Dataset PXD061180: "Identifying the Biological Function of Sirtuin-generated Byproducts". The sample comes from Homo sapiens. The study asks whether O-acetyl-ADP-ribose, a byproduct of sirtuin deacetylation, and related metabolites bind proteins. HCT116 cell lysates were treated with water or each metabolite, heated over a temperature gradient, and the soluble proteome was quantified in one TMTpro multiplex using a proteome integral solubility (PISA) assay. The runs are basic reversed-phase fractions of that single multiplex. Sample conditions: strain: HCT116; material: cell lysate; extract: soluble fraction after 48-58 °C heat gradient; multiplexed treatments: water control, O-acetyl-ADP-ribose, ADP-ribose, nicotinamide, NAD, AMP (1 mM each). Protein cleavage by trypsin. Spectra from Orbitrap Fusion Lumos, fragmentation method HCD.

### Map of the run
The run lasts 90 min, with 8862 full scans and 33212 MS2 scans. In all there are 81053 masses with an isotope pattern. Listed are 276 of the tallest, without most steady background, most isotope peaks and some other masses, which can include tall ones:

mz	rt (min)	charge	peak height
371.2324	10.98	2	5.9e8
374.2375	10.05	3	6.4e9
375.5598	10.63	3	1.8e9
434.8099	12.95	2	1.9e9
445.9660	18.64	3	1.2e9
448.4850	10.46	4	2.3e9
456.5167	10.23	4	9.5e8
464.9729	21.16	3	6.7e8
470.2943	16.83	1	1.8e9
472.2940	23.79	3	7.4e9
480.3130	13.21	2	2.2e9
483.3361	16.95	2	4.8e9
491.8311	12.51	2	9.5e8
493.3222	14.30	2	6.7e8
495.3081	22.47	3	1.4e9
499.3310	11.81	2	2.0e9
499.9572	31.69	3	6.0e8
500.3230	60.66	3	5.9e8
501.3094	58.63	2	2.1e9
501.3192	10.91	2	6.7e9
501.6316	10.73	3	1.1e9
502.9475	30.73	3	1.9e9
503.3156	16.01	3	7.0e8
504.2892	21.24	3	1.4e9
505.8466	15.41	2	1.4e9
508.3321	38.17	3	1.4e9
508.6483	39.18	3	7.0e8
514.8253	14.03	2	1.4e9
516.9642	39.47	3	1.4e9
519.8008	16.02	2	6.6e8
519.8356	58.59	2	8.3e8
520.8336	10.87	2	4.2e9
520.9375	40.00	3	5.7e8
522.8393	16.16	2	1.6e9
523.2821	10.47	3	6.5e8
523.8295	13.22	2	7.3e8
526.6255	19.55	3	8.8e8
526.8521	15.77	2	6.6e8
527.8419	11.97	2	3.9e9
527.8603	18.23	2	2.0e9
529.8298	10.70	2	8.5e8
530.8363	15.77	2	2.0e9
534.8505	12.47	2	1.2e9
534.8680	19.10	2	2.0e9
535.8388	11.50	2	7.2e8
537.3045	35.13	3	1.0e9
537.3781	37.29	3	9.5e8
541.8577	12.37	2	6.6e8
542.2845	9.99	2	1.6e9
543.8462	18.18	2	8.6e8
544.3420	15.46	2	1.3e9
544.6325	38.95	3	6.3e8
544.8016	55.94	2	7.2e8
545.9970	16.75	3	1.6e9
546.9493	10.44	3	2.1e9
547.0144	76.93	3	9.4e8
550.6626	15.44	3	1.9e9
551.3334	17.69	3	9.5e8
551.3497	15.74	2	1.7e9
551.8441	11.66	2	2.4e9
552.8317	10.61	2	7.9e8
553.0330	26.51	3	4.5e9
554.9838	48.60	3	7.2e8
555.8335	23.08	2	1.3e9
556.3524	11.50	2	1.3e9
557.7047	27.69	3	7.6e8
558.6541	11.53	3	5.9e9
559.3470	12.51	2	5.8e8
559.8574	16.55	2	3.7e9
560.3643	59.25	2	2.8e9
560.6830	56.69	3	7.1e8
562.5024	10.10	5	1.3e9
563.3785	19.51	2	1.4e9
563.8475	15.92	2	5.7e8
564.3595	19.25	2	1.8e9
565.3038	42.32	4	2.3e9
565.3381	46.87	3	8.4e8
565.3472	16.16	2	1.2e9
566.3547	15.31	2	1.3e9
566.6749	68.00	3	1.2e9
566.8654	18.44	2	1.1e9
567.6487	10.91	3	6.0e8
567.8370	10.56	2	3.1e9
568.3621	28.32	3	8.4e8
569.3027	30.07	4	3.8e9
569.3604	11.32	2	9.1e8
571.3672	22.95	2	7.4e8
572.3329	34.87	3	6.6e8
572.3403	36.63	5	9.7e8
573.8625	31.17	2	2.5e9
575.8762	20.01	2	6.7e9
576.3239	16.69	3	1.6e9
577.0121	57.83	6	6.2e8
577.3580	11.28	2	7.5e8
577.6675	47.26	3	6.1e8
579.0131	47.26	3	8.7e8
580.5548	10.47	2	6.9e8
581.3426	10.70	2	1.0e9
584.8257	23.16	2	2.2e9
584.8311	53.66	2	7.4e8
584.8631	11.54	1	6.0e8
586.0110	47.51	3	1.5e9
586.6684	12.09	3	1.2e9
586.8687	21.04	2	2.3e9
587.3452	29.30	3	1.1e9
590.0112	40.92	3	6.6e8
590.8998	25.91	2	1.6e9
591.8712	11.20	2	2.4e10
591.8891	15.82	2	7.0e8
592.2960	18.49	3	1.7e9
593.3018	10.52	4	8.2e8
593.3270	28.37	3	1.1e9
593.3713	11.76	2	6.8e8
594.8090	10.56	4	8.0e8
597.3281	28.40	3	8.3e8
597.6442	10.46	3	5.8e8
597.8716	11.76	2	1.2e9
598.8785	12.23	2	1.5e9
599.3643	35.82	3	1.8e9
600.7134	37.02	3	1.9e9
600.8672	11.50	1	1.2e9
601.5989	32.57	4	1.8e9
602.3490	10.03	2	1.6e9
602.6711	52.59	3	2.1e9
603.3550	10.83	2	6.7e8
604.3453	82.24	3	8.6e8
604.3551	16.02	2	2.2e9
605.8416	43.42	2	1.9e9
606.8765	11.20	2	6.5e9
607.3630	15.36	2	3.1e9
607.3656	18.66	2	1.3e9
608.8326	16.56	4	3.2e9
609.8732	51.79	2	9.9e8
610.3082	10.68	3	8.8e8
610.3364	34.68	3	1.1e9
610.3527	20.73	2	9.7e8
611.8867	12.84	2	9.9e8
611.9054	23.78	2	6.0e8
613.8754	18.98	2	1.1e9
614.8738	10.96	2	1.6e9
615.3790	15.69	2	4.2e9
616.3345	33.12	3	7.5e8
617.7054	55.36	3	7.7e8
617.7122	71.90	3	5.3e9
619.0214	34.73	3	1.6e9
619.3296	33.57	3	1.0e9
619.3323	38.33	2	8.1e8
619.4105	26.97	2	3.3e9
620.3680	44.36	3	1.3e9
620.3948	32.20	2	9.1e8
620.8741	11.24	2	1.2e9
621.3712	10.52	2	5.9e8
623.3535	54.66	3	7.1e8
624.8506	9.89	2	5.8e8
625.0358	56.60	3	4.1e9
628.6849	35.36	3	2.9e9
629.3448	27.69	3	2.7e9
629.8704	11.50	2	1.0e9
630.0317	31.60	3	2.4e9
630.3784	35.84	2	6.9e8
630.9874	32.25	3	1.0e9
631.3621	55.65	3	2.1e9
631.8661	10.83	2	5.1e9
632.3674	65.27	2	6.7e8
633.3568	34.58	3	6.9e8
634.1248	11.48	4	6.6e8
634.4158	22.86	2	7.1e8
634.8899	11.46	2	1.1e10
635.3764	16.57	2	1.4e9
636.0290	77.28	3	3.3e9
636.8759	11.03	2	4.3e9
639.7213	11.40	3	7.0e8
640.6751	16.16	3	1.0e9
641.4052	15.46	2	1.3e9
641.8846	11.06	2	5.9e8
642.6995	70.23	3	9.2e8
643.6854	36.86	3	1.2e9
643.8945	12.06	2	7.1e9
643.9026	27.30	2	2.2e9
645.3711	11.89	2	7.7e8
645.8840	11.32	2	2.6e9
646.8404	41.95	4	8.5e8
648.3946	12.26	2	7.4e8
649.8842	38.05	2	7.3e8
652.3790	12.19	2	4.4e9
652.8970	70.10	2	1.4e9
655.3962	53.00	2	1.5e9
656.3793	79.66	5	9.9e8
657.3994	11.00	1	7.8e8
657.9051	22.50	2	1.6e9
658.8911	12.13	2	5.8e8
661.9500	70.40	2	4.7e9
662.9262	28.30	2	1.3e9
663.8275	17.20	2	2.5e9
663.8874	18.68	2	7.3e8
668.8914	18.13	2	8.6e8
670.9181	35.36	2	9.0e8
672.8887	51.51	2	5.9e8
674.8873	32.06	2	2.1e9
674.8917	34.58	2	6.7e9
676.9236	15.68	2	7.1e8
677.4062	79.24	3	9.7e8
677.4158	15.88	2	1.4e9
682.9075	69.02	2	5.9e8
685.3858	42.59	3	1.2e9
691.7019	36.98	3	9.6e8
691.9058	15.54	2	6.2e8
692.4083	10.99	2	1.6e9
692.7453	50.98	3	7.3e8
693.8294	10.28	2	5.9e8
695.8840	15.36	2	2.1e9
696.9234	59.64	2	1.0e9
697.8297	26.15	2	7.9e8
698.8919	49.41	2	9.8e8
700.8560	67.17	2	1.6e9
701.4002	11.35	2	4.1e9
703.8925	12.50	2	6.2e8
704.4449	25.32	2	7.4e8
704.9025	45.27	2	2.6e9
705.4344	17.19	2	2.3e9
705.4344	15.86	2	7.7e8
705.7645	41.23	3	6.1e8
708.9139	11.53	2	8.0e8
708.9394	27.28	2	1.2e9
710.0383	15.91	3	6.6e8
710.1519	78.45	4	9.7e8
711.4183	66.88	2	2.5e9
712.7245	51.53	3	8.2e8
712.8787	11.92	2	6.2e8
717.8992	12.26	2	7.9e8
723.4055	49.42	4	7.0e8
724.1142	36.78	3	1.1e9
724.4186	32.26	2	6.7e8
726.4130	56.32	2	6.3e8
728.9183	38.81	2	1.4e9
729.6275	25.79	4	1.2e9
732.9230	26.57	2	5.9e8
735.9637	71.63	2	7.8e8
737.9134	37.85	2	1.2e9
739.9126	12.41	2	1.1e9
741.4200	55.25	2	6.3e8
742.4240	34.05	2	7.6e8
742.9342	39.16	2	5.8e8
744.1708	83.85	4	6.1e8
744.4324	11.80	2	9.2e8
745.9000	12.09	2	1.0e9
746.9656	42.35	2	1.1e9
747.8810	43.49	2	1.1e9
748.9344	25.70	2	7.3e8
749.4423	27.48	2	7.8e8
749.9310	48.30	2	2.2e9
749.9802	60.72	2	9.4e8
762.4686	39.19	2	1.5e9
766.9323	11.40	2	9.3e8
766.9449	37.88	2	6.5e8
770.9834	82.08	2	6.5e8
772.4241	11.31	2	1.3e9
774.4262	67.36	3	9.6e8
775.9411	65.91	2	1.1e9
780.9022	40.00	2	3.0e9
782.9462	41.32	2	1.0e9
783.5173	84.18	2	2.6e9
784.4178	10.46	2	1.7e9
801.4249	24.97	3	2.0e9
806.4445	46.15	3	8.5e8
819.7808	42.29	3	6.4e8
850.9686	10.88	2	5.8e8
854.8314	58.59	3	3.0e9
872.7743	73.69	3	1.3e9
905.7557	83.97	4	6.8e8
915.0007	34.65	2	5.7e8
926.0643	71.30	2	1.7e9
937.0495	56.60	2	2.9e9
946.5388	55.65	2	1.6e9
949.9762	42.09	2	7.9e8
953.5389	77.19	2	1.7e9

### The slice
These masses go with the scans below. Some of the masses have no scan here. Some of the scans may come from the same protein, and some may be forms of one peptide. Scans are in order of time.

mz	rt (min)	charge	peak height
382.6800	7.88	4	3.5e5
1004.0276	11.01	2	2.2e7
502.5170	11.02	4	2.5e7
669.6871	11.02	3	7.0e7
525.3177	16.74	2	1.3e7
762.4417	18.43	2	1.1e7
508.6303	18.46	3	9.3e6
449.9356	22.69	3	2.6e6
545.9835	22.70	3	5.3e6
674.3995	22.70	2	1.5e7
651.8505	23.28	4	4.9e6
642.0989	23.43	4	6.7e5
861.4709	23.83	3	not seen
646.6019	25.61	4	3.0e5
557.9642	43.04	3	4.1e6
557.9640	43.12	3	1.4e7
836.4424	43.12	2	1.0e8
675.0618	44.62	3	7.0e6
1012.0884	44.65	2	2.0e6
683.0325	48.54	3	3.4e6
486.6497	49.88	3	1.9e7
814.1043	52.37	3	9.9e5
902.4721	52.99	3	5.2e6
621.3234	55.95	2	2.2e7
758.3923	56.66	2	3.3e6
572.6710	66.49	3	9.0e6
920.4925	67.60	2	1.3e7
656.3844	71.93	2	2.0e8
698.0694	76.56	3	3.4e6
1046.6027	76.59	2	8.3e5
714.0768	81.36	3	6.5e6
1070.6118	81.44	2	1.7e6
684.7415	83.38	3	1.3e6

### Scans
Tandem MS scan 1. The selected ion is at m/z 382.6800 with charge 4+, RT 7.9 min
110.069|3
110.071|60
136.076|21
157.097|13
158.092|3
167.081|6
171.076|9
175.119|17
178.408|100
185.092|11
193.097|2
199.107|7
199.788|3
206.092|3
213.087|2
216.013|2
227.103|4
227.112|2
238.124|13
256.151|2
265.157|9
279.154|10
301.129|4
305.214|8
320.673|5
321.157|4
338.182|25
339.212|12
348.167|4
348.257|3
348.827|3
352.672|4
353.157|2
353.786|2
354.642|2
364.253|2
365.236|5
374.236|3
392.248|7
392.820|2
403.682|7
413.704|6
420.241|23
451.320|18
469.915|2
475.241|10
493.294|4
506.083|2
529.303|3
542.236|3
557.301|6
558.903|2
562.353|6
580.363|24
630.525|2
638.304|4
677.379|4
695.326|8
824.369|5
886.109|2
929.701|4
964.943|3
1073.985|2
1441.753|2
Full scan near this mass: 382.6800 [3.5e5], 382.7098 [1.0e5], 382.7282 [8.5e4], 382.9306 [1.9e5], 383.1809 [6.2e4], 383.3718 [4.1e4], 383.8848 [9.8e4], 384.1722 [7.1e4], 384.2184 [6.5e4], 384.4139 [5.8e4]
Putative peptide: [TMTpro]-DHM[Oxidation]EGYHYR
Confidence in the match: 0.99
Peaks accounted for: y1 175.119 | y2 338.182 | y3 475.241 | y3^2 238.124 | y4 638.304 | y5 695.326 | y5^2 348.167 | y6 824.369 | b1 420.241 | b2 557.301 | b2^2 279.154 | b3^2 352.672 | y1-NH3 158.092 | y2-NH3 321.157 | y6-H2O^2 403.682 | a1 392.248 | a2 529.303 | YH internal 301.129 | immonium H 110.071 | immonium Y 136.076 | cleaved tag 305.214

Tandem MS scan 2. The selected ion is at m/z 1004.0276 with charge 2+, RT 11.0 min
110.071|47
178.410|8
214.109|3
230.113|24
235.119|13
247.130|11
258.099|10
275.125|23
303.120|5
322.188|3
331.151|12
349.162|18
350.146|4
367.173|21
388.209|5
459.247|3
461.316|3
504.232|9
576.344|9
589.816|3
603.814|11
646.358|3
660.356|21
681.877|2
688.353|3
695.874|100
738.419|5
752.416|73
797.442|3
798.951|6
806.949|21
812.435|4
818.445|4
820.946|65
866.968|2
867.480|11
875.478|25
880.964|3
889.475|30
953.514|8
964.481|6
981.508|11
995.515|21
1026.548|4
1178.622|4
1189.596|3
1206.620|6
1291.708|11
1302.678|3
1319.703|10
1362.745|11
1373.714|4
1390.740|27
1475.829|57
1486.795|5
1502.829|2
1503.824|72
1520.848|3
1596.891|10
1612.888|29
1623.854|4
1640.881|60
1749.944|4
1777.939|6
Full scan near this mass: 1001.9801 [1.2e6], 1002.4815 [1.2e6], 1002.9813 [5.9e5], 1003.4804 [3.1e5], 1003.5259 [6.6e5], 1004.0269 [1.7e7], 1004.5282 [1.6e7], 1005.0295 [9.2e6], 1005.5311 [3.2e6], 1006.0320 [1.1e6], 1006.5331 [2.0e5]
Putative peptide: [TMTpro]-RDQNYPGAIAIHHPN
Confidence in the match: 0.99
Peaks accounted for: y2 230.113 | y3 367.173 | y4 504.232 | y6 688.353 | y10 1026.548 | b1 461.316 | b2 576.344 | b4 818.445 | b5 981.508 | b8 1206.620 | b8^2 603.814 | b9 1319.703 | b9^2 660.356 | b10 1390.740 | b10^2 695.874 | b11 1503.824 | b11^2 752.416 | b12 1640.881 | b12^2 820.946 | b13 1777.939 | b13^2 889.475 | y3-H2O 349.162 | y3-NH3 350.146 | b5-NH3 964.481 | b9-NH3 1302.678 | b10-NH3 1373.714 | b11-NH3 1486.795 | b12-NH3 1623.854 | b12-NH3^2 812.435 | b13-NH3^2 880.964 | a5 953.514 | a8 1178.622 | a9 1291.708 | a10 1362.745 | a11 1475.829 | a12 1612.888 | a13 1749.944 | parent-NH3^2 995.515 | HP internal 235.119 | HH-CO internal 247.130 | HH internal 275.125 | AIH internal 322.188 | IHH internal 388.209 | AIHH internal 459.247 | immonium H 110.071

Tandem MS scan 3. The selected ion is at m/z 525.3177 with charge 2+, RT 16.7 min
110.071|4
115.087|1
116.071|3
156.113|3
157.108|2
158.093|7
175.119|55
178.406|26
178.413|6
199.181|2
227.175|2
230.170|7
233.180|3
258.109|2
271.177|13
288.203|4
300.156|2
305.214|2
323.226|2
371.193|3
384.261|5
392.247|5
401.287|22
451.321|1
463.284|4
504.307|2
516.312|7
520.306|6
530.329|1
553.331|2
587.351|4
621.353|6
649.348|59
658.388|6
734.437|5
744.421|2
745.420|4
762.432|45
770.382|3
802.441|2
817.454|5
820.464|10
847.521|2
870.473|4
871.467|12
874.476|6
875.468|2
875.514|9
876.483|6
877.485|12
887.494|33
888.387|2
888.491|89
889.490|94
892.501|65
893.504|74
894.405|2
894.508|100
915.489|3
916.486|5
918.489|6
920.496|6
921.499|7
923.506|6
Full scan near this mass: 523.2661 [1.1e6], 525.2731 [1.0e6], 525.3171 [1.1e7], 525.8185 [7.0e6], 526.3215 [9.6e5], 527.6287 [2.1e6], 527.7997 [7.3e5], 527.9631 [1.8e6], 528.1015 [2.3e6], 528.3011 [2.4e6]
Putative peptide: [TMTpro]-SAGELLR
Confidence in the match: 0.99
Peaks accounted for: y1 175.119 | y2 288.203 | y3 401.287 | y4 530.329 | y5 587.351 | y6 658.388 | b1 392.247 | b2 463.284 | b3 520.306 | b4 649.348 | b5 762.432 | b6 875.514 | y1-H2O 157.108 | y1-NH3 158.093 | y2-NH3 271.177 | y3-NH3 384.261 | b5-H2O 744.421 | a4 621.353 | a5 734.437 | a6 847.521 | parent-H2O^2 516.312 | AGE internal 258.109 | GEL internal 300.156 | AGEL internal 371.193 | cleaved tag 305.214

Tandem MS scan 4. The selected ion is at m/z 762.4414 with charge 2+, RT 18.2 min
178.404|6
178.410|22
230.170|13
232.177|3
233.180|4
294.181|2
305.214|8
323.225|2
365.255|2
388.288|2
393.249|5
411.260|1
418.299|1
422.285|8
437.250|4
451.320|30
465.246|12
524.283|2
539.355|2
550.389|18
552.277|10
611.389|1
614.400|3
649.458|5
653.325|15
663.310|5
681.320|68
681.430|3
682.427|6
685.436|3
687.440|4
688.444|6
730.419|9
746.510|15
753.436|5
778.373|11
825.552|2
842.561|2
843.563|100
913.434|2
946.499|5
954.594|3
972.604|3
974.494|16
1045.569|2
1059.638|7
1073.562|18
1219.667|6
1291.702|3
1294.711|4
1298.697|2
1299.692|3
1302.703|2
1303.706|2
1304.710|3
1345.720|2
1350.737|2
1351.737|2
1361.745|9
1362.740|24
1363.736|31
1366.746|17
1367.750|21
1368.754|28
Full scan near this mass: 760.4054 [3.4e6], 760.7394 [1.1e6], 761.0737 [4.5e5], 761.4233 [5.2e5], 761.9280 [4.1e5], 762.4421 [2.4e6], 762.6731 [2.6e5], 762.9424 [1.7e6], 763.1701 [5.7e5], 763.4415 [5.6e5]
Putative peptide: [TMTpro]-C[Carbamidomethyl]SEPPVVK[TMTpro]
Confidence in the match: 0.99
Peaks accounted for: y1 451.320 | y2 550.389 | y3 649.458 | y4 746.510 | y5 843.563 | y5^2 422.285 | y6 972.604 | y7 1059.638 | b1 465.246 | b2 552.277 | b3 681.320 | b4 778.373 | b6 974.494 | b7 1073.562 | y6-H2O 954.594 | b3-H2O 663.310 | a1 437.250 | a2 524.283 | a3 653.325 | a6 946.499 | a7 1045.569 | parent-H2O^2 753.436 | PPV internal 294.181 | PPVV internal 393.249 | cleaved tag 305.214

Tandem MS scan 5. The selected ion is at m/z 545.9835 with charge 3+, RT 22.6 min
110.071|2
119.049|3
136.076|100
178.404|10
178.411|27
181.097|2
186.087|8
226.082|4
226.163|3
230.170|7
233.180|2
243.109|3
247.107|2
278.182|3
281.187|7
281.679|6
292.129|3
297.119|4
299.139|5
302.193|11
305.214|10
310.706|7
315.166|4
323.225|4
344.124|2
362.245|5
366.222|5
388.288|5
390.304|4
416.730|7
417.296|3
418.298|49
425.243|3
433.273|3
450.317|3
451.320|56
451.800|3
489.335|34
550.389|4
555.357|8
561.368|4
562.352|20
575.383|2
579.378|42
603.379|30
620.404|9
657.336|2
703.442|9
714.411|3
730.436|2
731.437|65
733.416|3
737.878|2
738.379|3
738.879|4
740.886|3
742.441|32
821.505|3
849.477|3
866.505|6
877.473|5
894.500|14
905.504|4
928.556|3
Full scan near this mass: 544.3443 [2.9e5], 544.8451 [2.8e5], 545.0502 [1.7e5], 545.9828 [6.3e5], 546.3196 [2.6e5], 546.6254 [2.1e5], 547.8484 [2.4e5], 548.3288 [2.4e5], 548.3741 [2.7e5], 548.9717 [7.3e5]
Putative peptide: [TMTpro]-LANQYYQK[TMTpro]
Confidence in the match: 0.99
Peaks accounted for: y1 451.320 | y1^2 226.163 | y2 579.378 | y3 742.441 | y4 905.504 | b1 418.298 | b2 489.335 | b3 603.379 | b4 731.437 | b5 894.500 | y2-H2O 561.368 | y2-NH3 562.352 | y2-NH3^2 281.679 | b4-NH3 714.411 | b5-NH3 877.473 | a1 390.304 | a3 575.383 | a4 703.442 | a5 866.505 | AN internal 186.087 | NQ internal 243.109 | QY internal 292.129 | immonium Y 136.076 | cleaved tag 305.214

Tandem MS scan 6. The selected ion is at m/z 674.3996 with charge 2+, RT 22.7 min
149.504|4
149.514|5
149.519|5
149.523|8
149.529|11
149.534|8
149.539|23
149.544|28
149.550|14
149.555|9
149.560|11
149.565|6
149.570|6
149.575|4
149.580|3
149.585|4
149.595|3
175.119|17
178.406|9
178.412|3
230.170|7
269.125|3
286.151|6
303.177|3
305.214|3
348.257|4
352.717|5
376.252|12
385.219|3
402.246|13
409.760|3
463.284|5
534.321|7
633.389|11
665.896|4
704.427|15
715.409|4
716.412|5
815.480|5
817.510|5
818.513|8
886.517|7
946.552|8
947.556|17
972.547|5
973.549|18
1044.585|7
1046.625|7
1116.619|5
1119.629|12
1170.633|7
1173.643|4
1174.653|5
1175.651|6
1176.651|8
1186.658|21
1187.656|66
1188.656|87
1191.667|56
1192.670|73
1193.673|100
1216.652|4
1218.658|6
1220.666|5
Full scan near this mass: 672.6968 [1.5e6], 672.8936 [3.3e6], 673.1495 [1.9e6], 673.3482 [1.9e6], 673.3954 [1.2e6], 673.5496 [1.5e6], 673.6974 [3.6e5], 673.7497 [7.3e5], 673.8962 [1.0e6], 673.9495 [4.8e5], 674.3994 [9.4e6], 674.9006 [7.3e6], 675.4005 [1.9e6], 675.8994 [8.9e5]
Putative peptide: [TMTpro]-ASAVALEVQR
Confidence in the match: 0.90
Peaks accounted for: y1 175.119 | y2 303.177 | y3 402.246 | y6 715.409 | y9 972.547 | b1 376.252 | b2 463.284 | b3 534.321 | b4 633.389 | b5 704.427 | b6 817.510 | b7 946.552 | y2-NH3 286.151 | y3-NH3 385.219 | a1 348.257 | cleaved tag 305.214

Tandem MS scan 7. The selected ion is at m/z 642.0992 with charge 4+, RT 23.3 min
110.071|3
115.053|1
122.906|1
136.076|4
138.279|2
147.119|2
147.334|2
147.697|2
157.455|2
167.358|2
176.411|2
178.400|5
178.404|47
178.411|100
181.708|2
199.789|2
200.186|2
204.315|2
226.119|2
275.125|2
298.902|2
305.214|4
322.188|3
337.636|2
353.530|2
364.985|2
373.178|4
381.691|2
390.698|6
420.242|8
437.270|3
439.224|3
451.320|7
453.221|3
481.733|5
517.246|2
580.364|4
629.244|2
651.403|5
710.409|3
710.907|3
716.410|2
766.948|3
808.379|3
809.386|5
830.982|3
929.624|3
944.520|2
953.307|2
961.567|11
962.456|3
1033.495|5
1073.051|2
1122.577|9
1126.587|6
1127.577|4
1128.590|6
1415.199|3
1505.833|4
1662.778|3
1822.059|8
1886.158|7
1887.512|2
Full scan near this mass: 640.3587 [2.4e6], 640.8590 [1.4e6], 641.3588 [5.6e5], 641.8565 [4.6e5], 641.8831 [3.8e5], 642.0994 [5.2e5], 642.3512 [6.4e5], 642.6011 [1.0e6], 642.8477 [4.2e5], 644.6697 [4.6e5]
Putative peptide: [TMTpro]-DQN[Ammonia-loss]YPGAIAIHHPNVAEK[TMTpro]
Confidence in the match: 0.50
Alternative assignments: [TMTpro]-DQ[Ammonia-loss]NYPGAIAIHHPNVAEK[TMTpro] (confidence 0.25)
The fragments leave the site open.
Peaks accounted for under the best match: y1 451.320 | y2 580.364 | y3 651.403 | y6 961.567 | y10^2 710.409 | y11^2 766.948 | y13^2 830.982 | b1 420.242 | b4 808.379 | b6 962.456 | b7 1033.495 | immonium H 110.071 | immonium Y 136.076 | cleaved tag 305.214 | y10^2+i 710.907

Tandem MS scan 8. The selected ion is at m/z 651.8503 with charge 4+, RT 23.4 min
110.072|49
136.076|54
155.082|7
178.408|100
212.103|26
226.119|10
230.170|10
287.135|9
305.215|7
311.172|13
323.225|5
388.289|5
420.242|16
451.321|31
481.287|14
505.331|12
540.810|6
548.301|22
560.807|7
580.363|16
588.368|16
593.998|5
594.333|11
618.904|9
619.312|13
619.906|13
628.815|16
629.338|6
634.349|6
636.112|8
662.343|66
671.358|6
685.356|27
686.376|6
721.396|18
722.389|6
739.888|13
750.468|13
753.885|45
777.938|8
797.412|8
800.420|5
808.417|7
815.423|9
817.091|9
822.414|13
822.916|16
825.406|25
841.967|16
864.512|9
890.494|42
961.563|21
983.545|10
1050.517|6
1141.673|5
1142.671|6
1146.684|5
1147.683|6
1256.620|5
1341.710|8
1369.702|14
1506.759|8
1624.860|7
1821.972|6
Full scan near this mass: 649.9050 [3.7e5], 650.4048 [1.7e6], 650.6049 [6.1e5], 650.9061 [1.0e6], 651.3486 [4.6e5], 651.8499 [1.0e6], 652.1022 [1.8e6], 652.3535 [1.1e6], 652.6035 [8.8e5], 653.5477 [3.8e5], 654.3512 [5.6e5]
Putative peptide: unassigned

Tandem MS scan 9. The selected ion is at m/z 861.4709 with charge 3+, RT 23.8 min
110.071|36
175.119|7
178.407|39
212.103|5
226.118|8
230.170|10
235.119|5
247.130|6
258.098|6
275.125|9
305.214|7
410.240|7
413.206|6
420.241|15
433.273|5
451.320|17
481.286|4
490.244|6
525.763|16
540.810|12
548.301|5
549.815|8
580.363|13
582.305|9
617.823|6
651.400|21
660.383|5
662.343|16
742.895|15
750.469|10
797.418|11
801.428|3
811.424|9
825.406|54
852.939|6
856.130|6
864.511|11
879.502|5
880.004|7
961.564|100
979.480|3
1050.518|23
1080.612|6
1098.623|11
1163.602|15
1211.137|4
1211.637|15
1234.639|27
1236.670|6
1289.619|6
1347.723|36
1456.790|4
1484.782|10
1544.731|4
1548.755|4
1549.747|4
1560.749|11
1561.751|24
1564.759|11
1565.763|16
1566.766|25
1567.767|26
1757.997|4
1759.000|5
Putative peptide: [TMTpro]-DQNYPGAIAIHHPNVAEK[TMTpro]
Confidence in the match: 0.99
Peaks accounted for: y1 451.320 | y2 580.363 | y3 651.400 | y4 750.469 | y5 864.511 | y6 961.564 | y6^2 481.286 | y7 1098.623 | y7^2 549.815 | y14 1757.997 | y14^2 879.502 | b1 420.241 | b2 548.301 | b3 662.343 | b4 825.406 | b6 979.480 | b7 1050.518 | b8 1163.602 | b9 1234.639 | b10 1347.723 | b11 1484.782 | b11^2 742.895 | b12^2 811.424 | y7-H2O 1080.612 | y7-H2O^2 540.810 | a11 1456.790 | PN internal 212.103 | PGA internal 226.118 | HP internal 235.119 | HH-CO internal 247.130 | HH internal 275.125 | PGAIA internal 410.240 | immonium H 110.071 | cleaved tag 305.214 | y14^2+i 880.004 | y14+i 1759.000

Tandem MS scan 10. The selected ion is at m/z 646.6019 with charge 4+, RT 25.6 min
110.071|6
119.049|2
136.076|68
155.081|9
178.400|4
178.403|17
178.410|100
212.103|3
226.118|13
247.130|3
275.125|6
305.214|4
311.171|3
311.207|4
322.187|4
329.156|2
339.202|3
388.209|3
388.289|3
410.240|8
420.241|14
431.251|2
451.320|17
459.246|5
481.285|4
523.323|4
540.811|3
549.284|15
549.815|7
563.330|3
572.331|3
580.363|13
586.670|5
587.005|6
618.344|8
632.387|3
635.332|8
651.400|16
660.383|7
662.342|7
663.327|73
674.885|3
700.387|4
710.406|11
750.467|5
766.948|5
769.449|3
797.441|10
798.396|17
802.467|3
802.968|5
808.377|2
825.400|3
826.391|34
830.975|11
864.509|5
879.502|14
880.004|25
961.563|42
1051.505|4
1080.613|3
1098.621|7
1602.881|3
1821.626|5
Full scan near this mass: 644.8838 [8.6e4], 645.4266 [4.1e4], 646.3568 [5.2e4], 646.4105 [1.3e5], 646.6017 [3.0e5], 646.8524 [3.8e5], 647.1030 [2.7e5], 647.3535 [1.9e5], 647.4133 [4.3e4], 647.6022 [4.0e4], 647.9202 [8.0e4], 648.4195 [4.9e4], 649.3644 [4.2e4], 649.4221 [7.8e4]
Against scan 9, the neutral mass is about 0.99 Da heavier. Recurring here: scan 9's y3, y4, y5, y6, y6^2, y7, y7^2 and y14^2. Shifted by that mass: scan 9's b2 to 549.284, b3 to 663.327, b4 to 826.391, b7 to 1051.505.
Putative peptide: [TMTpro]-DQ[Deamidated]NYPGAIAIHHPNVAEK[TMTpro]
Confidence in the match: 0.95
Alternative assignments: [TMTpro]-DQN[Deamidated]YPGAIAIHHPNVAEK[TMTpro] (confidence 0.05)
The fragments leave the site open.
Peaks accounted for under the best match: y1 451.320 | y2 580.363 | y3 651.400 | y4 750.467 | y5 864.509 | y6 961.563 | y6^2 481.285 | y7 1098.621 | y7^2 549.815 | y8^2 618.344 | y9^2 674.885 | y10^2 710.406 | y11^2 766.948 | y12^2 802.467 | y13^2 830.975 | y14^2 879.502 | y14^3 586.670 | b1 420.241 | b2 549.284 | b3 663.327 | b4 826.391 | b7 1051.505 | y7-H2O 1080.613 | y7-H2O^2 540.811 | b4-H2O 808.377 | a3 635.332 | a4 798.396 | PG internal 155.081 | PN internal 212.103 | PGA internal 226.118 | HH-CO internal 247.130 | HH internal 275.125 | PNV internal 311.171 | AIH internal 322.187 | PGAI internal 339.202 | IHH internal 388.209 | PGAIA internal 410.240 | AIHH internal 459.246 | PGAIAI internal 523.323 | immonium H 110.071 | immonium Y 136.076 | cleaved tag 305.214 | y14^3+i 587.005 | y12^2+i 802.968 | y14^2+i 880.004

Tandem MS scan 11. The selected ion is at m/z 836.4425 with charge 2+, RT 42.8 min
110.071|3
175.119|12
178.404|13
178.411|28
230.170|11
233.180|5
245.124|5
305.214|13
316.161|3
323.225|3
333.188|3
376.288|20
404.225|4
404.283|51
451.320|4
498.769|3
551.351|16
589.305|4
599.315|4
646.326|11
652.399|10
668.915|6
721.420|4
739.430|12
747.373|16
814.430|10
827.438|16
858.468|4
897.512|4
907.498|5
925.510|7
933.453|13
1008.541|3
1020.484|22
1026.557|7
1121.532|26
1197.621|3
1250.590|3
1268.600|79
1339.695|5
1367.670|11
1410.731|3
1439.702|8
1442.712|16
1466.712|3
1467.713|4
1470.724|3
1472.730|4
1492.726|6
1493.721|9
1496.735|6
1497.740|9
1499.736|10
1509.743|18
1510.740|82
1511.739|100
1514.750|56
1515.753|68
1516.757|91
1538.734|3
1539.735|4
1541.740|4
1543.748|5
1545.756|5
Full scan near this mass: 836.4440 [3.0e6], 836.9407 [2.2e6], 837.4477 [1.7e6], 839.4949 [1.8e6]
Putative peptide: [TMTpro]-VFTSWTGGGAAASR
Confidence in the match: 0.99
Peaks accounted for: y1 175.119 | y3 333.188 | y4 404.225 | y7 589.305 | y8 646.326 | y9 747.373 | y10 933.453 | y11 1020.484 | y12 1121.532 | y13 1268.600 | b1 404.283 | b2 551.351 | b3 652.399 | b4 739.430 | b5 925.510 | b6 1026.557 | b9 1197.621 | b11 1339.695 | b12 1410.731 | y2-NH3 245.124 | y3-NH3 316.161 | y13-H2O 1250.590 | b4-H2O 721.420 | b5-H2O 907.498 | b6-H2O 1008.541 | a1 376.288 | a5 897.512 | parent-H2O^2 827.438 | cleaved tag 305.214

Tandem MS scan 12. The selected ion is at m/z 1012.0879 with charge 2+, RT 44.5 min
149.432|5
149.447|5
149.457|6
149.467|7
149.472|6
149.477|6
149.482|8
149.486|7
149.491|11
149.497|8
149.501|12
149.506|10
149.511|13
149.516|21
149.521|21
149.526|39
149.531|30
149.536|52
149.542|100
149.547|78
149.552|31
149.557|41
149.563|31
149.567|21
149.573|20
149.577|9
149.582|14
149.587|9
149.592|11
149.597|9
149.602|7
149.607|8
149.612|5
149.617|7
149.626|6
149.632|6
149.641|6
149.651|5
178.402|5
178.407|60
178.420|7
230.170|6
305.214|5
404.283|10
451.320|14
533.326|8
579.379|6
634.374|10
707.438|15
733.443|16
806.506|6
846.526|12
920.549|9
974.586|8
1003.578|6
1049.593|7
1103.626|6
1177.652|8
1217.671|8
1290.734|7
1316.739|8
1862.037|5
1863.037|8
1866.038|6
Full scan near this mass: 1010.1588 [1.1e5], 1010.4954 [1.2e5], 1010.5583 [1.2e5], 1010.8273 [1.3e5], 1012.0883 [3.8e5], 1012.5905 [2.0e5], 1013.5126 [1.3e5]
Putative peptide: [TMTpro]-VETVIQENVGAQK[TMTpro]
Confidence in the match: 0.99
Peaks accounted for: y1 451.320 | y2 579.379 | y4 707.438 | y5 806.506 | y6 920.549 | y7 1049.593 | y8 1177.652 | y9 1290.734 | b1 404.283 | b2 533.326 | b3 634.374 | b4 733.443 | b5 846.526 | b6 974.586 | b7 1103.626 | b8 1217.671 | b9 1316.739 | parent-NH3^2 1003.578 | cleaved tag 305.214

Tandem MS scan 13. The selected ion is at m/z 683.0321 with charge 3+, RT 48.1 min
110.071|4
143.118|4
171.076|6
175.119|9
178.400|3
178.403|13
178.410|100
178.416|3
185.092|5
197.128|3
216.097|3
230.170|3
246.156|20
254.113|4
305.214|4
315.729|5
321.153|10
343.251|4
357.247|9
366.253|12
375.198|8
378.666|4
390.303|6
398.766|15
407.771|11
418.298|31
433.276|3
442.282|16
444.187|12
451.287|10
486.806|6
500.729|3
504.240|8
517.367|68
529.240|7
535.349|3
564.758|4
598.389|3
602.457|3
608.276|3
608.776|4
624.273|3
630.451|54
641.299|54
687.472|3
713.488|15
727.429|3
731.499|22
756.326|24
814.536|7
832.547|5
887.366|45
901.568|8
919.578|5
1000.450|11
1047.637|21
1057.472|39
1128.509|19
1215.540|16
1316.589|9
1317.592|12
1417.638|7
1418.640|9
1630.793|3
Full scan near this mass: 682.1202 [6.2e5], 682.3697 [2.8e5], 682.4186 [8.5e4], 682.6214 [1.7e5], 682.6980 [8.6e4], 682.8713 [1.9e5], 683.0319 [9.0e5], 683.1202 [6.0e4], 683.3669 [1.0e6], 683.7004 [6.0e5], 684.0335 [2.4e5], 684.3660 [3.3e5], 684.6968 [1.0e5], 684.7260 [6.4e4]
Putative peptide: [TMTpro]-IVLTTSAGIMDHEEAR
Confidence in the match: 0.99
Peaks accounted for: y1 175.119 | y2 246.156 | y3 375.198 | y4 504.240 | y5 641.299 | y5^2 321.153 | y6 756.326 | y6^2 378.666 | y7 887.366 | y7^2 444.187 | y8 1000.450 | y8^2 500.729 | y9 1057.472 | y9^2 529.240 | y10 1128.509 | y10^2 564.758 | y11 1215.540 | y11^2 608.276 | y12 1316.589 | y13 1417.638 | b1 418.298 | b2 517.367 | b3 630.451 | b4 731.499 | b5 832.547 | b6 919.578 | b8 1047.637 | y5-NH3 624.273 | b4-H2O 713.488 | b5-H2O 814.536 | b6-H2O 901.568 | a1 390.303 | a3 602.457 | SAG internal 216.097 | immonium H 110.071 | cleaved tag 305.214 | y11^2+i 608.776 | y12+i 1317.592 | y13+i 1418.640

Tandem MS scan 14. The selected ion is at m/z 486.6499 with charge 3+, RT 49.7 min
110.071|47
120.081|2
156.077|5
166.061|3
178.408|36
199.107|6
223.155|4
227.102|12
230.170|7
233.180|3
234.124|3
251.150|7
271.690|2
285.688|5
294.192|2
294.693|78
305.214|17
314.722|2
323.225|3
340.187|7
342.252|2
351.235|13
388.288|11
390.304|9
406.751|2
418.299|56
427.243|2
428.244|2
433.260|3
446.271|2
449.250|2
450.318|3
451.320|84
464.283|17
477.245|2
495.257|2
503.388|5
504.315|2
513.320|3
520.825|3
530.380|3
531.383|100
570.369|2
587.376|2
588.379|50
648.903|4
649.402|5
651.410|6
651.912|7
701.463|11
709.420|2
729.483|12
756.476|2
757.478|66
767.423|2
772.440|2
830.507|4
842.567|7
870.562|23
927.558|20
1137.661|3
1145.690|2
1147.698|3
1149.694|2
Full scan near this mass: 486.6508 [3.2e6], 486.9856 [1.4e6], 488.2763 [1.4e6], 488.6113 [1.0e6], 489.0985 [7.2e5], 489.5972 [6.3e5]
Putative peptide: [TMTpro]-LLPELHK[TMTpro]
Confidence in the match: 0.99
Peaks accounted for: y1 451.320 | y2 588.379 | y2^2 294.693 | y3 701.463 | y3^2 351.235 | y4 830.507 | y5 927.558 | y5^2 464.283 | y6^2 520.825 | b1 418.299 | b2 531.383 | b4 757.478 | b5 870.562 | b6^2 504.315 | y2-H2O 570.369 | y4-H2O^2 406.751 | a1 390.304 | a2 503.388 | a4 729.483 | a5 842.567 | PE-CO internal 199.107 | LH-CO internal 223.155 | PE internal 227.102 | LH internal 251.150 | LPE internal 340.187 | PELH internal 477.245 | immonium H 110.071 | cleaved tag 305.214

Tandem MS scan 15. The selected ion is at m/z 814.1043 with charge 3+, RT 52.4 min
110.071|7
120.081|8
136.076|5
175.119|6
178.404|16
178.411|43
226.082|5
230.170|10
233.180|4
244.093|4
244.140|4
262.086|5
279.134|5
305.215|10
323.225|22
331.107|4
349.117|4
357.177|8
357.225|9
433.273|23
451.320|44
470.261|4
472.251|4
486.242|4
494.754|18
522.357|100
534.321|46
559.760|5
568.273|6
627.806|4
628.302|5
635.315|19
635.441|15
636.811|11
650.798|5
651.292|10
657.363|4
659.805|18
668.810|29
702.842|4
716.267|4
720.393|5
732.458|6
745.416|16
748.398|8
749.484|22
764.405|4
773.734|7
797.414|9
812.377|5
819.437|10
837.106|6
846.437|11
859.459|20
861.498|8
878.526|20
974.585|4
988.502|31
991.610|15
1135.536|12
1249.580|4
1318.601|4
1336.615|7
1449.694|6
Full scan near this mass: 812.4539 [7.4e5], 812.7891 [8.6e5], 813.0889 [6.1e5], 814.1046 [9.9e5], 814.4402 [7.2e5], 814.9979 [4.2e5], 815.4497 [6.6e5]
Putative peptide: [TMTpro]-QTPNNEM[Oxidation]NSLLENIAK[TMTpro]
Confidence in the match: 0.99
Peaks accounted for: y1 451.320 | y2 522.357 | y3 635.441 | y4 749.484 | y5 878.526 | y6 991.610 | b1 433.273 | b2 534.321 | b4 745.416 | b5 859.459 | b6 988.502 | b7 1135.536 | b8 1249.580 | b9 1336.615 | b10 1449.694 | y4-NH3 732.458 | y5-NH3 861.498 | y6-NH3 974.585 | b9-H2O 1318.601 | NE-H2O internal 226.082 | NE internal 244.093 | M[Oxidation]N internal 262.086 | M[Oxidation]NS-H2O internal 331.107 | M[Oxidation]NS internal 349.117 | LEN internal 357.177 | LLEN internal 470.261 | PNNEM[Oxidation]N internal 716.267 | cleaved tag 305.215

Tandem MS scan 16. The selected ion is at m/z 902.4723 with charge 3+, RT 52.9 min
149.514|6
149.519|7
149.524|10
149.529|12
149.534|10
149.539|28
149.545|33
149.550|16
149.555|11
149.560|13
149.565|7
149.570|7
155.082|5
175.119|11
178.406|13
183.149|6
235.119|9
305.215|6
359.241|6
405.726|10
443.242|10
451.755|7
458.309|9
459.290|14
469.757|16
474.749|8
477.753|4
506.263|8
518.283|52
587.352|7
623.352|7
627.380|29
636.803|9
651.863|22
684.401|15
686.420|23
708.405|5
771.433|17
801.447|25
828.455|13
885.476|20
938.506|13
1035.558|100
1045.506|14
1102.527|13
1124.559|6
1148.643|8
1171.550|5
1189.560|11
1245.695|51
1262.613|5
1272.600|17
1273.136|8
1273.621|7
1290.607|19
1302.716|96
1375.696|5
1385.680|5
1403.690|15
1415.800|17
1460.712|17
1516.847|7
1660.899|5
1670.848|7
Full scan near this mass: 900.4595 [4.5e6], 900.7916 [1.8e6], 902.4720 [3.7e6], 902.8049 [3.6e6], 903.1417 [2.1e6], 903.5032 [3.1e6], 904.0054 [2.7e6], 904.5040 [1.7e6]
Putative peptide: [TMTpro]-PGPAGSGGC[Carbamidomethyl]GSTIGPLPHDVEVAIR
Confidence in the match: 0.99
Peaks accounted for: y1 175.119 | y3 359.241 | y4 458.309 | y5 587.352 | y6 686.420 | y7 801.447 | y8 938.506 | y8^2 469.757 | y9 1035.558 | y9^2 518.283 | y10 1148.643 | y11 1245.695 | y11^2 623.352 | y12 1302.716 | y12^2 651.863 | y13 1415.800 | y13^2 708.405 | y14 1516.847 | y16 1660.899 | b2 459.290 | b4 627.380 | b5 684.401 | b6 771.433 | b7 828.455 | b8 885.476 | b9 1045.506 | b10 1102.527 | b11 1189.560 | b12 1290.607 | b13 1403.690 | b14 1460.712 | b16 1670.848 | b21^2 1124.559 | b11-H2O 1171.550 | b12-H2O 1272.600 | b13-H2O 1385.680 | a12 1262.613 | a13 1375.696 | GP internal 155.082 | PH internal 235.119 | cleaved tag 305.215

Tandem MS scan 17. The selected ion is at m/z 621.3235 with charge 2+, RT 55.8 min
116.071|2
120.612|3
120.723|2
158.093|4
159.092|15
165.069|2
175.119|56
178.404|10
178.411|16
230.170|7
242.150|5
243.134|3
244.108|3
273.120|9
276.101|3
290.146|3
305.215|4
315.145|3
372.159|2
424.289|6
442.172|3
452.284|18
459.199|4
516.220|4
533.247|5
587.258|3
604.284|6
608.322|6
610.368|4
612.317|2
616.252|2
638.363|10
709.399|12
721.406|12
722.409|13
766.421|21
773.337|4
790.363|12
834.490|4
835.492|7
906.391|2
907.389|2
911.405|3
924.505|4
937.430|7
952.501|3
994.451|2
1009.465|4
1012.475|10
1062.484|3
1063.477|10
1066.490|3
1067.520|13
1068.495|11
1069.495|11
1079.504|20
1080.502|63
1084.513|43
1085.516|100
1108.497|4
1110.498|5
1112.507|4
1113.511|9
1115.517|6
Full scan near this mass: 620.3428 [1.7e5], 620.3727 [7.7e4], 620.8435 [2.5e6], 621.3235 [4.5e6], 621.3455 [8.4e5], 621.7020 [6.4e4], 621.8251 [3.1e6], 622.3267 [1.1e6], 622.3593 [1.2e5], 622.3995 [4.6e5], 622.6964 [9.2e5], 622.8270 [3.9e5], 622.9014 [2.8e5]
Putative peptide: [TMTpro]-FWAGWDR
Confidence in the match: 0.99
Peaks accounted for: y1 175.119 | y2 290.146 | y4 533.247 | y5 604.284 | y6 790.363 | b1 452.284 | b2 638.363 | b3 709.399 | b4 766.421 | b5 952.501 | b6 1067.520 | y1-NH3 158.093 | y2-NH3 273.120 | y3-NH3 459.199 | y4-NH3 516.220 | y5-NH3 587.258 | y6-NH3 773.337 | a1 424.289 | a2 610.368 | a5 924.505 | parent-H2O^2 612.317 | WAG internal 315.145 | immonium W 159.092 | cleaved tag 305.215

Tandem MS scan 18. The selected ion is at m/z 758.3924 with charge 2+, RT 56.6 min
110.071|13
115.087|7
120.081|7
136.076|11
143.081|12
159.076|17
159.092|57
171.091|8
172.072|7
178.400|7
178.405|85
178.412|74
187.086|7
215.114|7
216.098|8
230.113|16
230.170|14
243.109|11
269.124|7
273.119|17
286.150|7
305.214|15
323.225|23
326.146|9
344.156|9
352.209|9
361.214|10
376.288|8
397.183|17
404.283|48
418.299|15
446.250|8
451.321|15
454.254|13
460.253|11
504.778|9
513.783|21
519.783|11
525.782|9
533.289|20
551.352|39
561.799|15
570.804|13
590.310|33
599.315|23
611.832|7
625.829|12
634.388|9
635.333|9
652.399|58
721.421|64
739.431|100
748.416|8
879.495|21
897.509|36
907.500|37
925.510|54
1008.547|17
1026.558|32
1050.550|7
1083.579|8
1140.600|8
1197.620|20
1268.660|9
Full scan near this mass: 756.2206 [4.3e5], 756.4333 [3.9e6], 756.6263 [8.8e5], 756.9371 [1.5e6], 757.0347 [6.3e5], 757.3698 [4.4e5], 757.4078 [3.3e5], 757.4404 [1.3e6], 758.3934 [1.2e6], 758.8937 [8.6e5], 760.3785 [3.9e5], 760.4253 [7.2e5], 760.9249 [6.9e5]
Relative to scan 11, the neutral mass is about 156.10 Da lighter. The peaks in common include scan 11's b1, b2, b3, b4, b5, b6 and b9.
Putative peptide: [TMTpro]-VFTSWTGGGAAAS
Confidence in the match: 0.99
Peaks accounted for: b1 404.283 | b2 551.352 | b3 652.399 | b4 739.431 | b5 925.510 | b6 1026.558 | b7 1083.579 | b8 1140.600 | b9 1197.620 | b10 1268.660 | y2-H2O 159.076 | y3-H2O 230.113 | b3-H2O 634.388 | b4-H2O 721.421 | b5-H2O 907.500 | b6-H2O 1008.547 | a1 376.288 | a5 897.509 | AA-CO internal 115.087 | AA internal 143.081 | GGG internal 172.072 | TGG internal 216.098 | GGGA internal 243.109 | TGGG internal 273.119 | immonium F 120.081 | immonium W 159.092 | cleaved tag 305.214

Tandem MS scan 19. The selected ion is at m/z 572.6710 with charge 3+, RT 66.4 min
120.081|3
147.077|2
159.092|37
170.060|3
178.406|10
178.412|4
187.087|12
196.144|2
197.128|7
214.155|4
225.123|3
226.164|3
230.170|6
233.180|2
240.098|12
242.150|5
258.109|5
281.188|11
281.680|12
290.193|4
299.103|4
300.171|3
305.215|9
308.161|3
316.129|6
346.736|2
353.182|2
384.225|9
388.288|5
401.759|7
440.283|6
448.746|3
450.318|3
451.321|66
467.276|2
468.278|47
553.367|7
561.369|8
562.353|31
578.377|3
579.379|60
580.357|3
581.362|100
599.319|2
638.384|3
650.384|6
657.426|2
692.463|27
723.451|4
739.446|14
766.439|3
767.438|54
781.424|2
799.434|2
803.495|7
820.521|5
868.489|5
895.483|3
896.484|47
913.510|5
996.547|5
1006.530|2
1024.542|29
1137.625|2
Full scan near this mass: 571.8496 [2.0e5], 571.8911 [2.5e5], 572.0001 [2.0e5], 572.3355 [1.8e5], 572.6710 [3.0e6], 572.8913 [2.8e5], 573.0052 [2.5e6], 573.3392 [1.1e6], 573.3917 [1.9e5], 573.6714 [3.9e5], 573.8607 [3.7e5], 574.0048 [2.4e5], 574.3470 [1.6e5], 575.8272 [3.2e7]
Putative peptide: [TMTpro]-YLWEQLQK[TMTpro]
Confidence in the match: 0.99
Peaks accounted for: y1 451.321 | y1^2 226.164 | y2 579.379 | y2^2 290.193 | y3 692.463 | y3^2 346.736 | y4 820.521 | b1 468.278 | b2 581.362 | b3 767.438 | b4 896.484 | b5 1024.542 | b6 1137.625 | y2-H2O 561.369 | y2-NH3 562.353 | y2-NH3^2 281.680 | y4-NH3 803.495 | b5-H2O 1006.530 | a1 440.283 | a2 553.367 | a3 739.446 | a4 868.489 | a5 996.547 | QL-CO internal 214.155 | EQ-H2O internal 240.098 | QL internal 242.150 | EQ internal 258.109 | LW internal 300.171 | WE internal 316.129 | immonium W 159.092 | cleaved tag 305.215

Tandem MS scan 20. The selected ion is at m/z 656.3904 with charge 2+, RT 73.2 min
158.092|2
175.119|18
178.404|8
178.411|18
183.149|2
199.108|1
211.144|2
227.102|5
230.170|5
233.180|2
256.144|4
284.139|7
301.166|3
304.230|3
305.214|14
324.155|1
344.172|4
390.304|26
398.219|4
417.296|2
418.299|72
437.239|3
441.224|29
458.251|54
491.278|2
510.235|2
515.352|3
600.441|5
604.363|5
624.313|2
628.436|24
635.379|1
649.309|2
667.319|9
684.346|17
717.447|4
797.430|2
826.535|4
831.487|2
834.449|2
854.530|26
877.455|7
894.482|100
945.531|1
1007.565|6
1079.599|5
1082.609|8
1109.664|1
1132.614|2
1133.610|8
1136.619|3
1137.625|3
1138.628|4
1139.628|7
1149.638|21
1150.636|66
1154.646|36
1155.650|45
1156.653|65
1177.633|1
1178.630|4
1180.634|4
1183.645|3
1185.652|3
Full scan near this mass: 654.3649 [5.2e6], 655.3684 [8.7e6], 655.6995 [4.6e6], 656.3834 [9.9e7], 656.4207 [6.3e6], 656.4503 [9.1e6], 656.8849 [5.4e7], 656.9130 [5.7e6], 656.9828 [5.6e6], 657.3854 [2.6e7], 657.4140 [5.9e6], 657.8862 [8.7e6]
Putative peptide: [TMTpro]-LPLPEPWR
Confidence in the match: 0.99
Peaks accounted for: y1 175.119 | y3 458.251 | y5 684.346 | y6 797.430 | y7 894.482 | b1 418.299 | b2 515.352 | b3 628.436 | b5 854.530 | y1-NH3 158.092 | y2-NH3 344.172 | y3-NH3 441.224 | y5-NH3 667.319 | y7-NH3 877.455 | a1 390.304 | a3 600.441 | a5 826.535 | PL-CO internal 183.149 | PE-CO internal 199.108 | PL internal 211.144 | PE internal 227.102 | PW-CO internal 256.144 | PW internal 284.139 | PEP internal 324.155 | PLPE internal 437.239 | PEPW internal 510.235 | cleaved tag 305.214

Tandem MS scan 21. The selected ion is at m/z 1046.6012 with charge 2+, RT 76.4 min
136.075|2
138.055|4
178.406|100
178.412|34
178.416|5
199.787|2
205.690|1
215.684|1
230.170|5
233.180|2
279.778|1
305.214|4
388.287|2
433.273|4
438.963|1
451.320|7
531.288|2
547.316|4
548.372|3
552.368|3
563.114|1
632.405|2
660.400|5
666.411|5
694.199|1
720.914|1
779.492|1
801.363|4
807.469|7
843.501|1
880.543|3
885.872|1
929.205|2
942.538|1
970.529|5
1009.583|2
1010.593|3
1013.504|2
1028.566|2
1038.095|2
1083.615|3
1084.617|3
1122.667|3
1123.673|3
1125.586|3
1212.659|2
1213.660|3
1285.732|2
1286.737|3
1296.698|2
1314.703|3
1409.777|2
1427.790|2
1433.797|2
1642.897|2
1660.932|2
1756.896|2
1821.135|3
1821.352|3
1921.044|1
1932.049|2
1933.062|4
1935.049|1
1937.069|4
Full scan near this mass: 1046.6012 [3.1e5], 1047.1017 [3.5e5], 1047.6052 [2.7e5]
Putative peptide: [TMTpro]-QNLFYLETLNTK[TMTpro]
Confidence in the match: 0.99
Peaks accounted for: y1 451.320 | y2 552.368 | y3 666.411 | y4 779.492 | y5 880.543 | y6 1009.583 | y7 1122.667 | y8 1285.732 | b1 433.273 | b2 547.316 | b3 660.400 | b4 807.469 | b5 970.529 | b6 1083.615 | b7 1212.659 | y11-NH3 1642.897 | a3 632.405 | a5 942.538 | parent-NH3^2 1038.095 | immonium Y 136.075 | cleaved tag 305.214 | y6+i 1010.593 | b6+i 1084.617 | y7+i 1123.673 | y8+i 1286.737

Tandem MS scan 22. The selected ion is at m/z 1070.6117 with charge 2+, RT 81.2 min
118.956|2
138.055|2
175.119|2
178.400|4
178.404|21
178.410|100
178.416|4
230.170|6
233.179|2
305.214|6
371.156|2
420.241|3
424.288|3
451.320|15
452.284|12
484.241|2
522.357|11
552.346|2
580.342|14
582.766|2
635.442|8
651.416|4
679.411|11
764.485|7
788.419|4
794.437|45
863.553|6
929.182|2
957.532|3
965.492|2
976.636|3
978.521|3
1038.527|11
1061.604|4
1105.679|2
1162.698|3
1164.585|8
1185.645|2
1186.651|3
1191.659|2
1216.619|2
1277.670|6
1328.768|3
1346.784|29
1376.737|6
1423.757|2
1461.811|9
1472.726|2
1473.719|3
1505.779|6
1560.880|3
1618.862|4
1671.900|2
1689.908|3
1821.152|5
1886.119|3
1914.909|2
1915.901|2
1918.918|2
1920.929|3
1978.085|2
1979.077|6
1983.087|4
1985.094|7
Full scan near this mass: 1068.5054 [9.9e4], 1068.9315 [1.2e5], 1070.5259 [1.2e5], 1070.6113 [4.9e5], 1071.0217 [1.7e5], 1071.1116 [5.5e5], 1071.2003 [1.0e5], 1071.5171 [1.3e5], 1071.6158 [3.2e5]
Putative peptide: [TMTpro]-FQVDPSGEIVELAK[TMTpro]
Confidence in the match: 0.99
Peaks accounted for: y1 451.320 | y2 522.357 | y3 635.442 | y4 764.485 | y5 863.553 | y6 976.636 | y7 1105.679 | y8 1162.698 | y10 1346.784 | y11 1461.811 | y12 1560.880 | b1 452.284 | b2 580.342 | b3 679.411 | b4 794.437 | b6 978.521 | b8 1164.585 | b9 1277.670 | b10 1376.737 | b11 1505.779 | b12 1618.862 | b13 1689.908 | y10-H2O 1328.768 | b13-H2O 1671.900 | a1 424.288 | a2 552.346 | a3 651.416 | parent-H2O^2 1061.604 | PSGE internal 371.156 | PSGEI internal 484.241 | cleaved tag 305.214

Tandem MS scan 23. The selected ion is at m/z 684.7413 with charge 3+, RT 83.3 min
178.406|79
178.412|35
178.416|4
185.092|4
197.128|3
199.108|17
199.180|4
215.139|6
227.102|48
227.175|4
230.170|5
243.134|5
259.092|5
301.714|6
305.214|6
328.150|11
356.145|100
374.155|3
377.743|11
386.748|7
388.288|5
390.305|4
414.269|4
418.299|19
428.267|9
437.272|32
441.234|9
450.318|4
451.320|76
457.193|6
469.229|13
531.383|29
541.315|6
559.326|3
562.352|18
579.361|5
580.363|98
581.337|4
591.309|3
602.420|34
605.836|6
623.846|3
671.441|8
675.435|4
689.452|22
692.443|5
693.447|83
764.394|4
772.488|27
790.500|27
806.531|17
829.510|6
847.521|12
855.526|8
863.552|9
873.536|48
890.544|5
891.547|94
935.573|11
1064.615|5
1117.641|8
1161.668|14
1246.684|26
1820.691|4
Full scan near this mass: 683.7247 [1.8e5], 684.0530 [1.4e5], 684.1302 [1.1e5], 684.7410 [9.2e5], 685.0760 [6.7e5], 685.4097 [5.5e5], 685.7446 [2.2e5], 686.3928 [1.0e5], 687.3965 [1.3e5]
Putative peptide: [TMTpro]-LLASTTPEEILEK[TMTpro]
Confidence in the match: 0.99
Peaks accounted for: y1 451.320 | y2 580.363 | y3 693.447 | y4 806.531 | y5 935.573 | y6 1064.615 | y7 1161.668 | y7^2 581.337 | b1 418.299 | b2 531.383 | b3 602.420 | b4 689.452 | b5 790.500 | b6 891.547 | b8 1117.641 | b9 1246.684 | y2-H2O 562.352 | y3-H2O 675.435 | b4-H2O 671.441 | b5-H2O 772.488 | b6-H2O 873.536 | a1 390.305 | a6 863.552 | TP internal 199.108 | IL-CO internal 199.180 | EI-CO internal 215.139 | PE internal 227.102 | IL internal 227.175 | EI internal 243.134 | EE internal 259.092 | TPE internal 328.150 | PEE internal 356.145 | TPEE internal 457.193 | PEEI internal 469.229 | cleaved tag 305.214

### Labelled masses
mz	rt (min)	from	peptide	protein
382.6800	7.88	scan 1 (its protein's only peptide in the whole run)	[TMTpro]-DHM[Oxidation]EGYHYR	TPBG (rests on one peptide)
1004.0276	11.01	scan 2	[TMTpro]-RDQNYPGAIAIHHPN	Protease 1 (P15636) of Achromobacter lyticus, a contaminant
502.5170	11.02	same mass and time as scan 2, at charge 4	[TMTpro]-RDQNYPGAIAIHHPN	Protease 1 (P15636) of Achromobacter lyticus, a contaminant
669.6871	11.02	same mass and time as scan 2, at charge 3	[TMTpro]-RDQNYPGAIAIHHPN	Protease 1 (P15636) of Achromobacter lyticus, a contaminant
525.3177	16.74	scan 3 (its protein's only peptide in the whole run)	[TMTpro]-SAGELLR	CMPK1 (or a close relative) (rests on one peptide)
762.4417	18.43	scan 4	[TMTpro]-C[Carbamidomethyl]SEPPVVK[TMTpro]	EPB41L2
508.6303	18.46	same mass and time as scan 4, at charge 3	[TMTpro]-C[Carbamidomethyl]SEPPVVK[TMTpro]	EPB41L2
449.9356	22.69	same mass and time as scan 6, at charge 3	[TMTpro]-ASAVALEVQR	EEF2K
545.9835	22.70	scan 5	[TMTpro]-LANQYYQK[TMTpro]	EEF2K
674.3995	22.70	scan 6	[TMTpro]-ASAVALEVQR	EEF2K
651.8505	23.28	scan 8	unknown	-
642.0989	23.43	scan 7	[TMTpro]-DQN[Ammonia-loss]YPGAIAIHHPNVAEK[TMTpro] (uncertain)	Protease 1 (P15636) of Achromobacter lyticus, a contaminant, if the peptide is right
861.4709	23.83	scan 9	[TMTpro]-DQNYPGAIAIHHPNVAEK[TMTpro]	Protease 1 (P15636) of Achromobacter lyticus, a contaminant
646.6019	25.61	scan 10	[TMTpro]-DQ[Deamidated]NYPGAIAIHHPNVAEK[TMTpro] (site uncertain)	Protease 1 (P15636) of Achromobacter lyticus, a contaminant
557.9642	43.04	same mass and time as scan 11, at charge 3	[TMTpro]-VFTSWTGGGAAASR	Protease 1 (P15636) of Achromobacter lyticus, a contaminant
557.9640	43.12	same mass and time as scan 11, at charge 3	[TMTpro]-VFTSWTGGGAAASR	Protease 1 (P15636) of Achromobacter lyticus, a contaminant
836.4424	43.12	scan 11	[TMTpro]-VFTSWTGGGAAASR	Protease 1 (P15636) of Achromobacter lyticus, a contaminant
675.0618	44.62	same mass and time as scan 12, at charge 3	[TMTpro]-VETVIQENVGAQK[TMTpro]	EPB41L2
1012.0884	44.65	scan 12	[TMTpro]-VETVIQENVGAQK[TMTpro]	EPB41L2
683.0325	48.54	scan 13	[TMTpro]-IVLTTSAGIMDHEEAR	RPS15A
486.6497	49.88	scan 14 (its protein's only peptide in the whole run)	[TMTpro]-LLPELHK[TMTpro]	SLC27A4 (rests on one peptide)
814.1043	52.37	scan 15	[TMTpro]-QTPNNEM[Oxidation]NSLLENIAK[TMTpro]	MED12
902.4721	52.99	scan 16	[TMTpro]-PGPAGSGGC[Carbamidomethyl]GSTIGPLPHDVEVAIR	MED12
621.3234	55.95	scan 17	[TMTpro]-FWAGWDR	Protease 1 (P15636) of Achromobacter lyticus, a contaminant
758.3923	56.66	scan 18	[TMTpro]-VFTSWTGGGAAAS	Protease 1 (P15636) of Achromobacter lyticus, a contaminant
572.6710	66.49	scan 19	[TMTpro]-YLWEQLQK[TMTpro]	MED12
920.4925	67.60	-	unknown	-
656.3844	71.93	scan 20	[TMTpro]-LPLPEPWR	MYG1
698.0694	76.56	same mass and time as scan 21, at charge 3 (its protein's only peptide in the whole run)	[TMTpro]-QNLFYLETLNTK[TMTpro]	XPO6 (rests on one peptide)
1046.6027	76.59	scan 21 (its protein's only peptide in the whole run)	[TMTpro]-QNLFYLETLNTK[TMTpro]	XPO6 (rests on one peptide)
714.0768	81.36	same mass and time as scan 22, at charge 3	[TMTpro]-FQVDPSGEIVELAK[TMTpro]	MYG1
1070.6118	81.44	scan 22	[TMTpro]-FQVDPSGEIVELAK[TMTpro]	MYG1
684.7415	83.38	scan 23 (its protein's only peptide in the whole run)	[TMTpro]-LLASTTPEEILEK[TMTpro]	C15orf40 (rests on one peptide)

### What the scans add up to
- Scans 2, 9, 10, 11, 17 and 18: 5 peptides of Protease 1 (P15636, Achromobacter lyticus), a common contaminant. These scans cover residues 335-360 and 435-448 of its 653 residues. Scan 7 may belong here too.
- Scans 4 and 12: 2 peptides of Band 4.1-like protein 2 (EPB41L2, O43491). These scans cover residues 810-822 and 867-874 of its 1005 residues.
- Scans 5 and 6: 2 peptides of Eukaryotic elongation factor 2 kinase (EEF2K, O00418). These scans cover residues 499-508 and 708-715 of its 725 residues.
- Scans 15, 16 and 19: 3 peptides of Mediator of RNA polymerase II transcription subunit 12 (MED12, Q93074). These scans cover residues 193-200, 207-231 and 1369-1384 of its 2177 residues.
- Scans 20 and 22: 2 peptides of MYG1 exonuclease (MYG1, Q9HB07). These scans cover residues 254-267 and 317-324 of its 376 residues.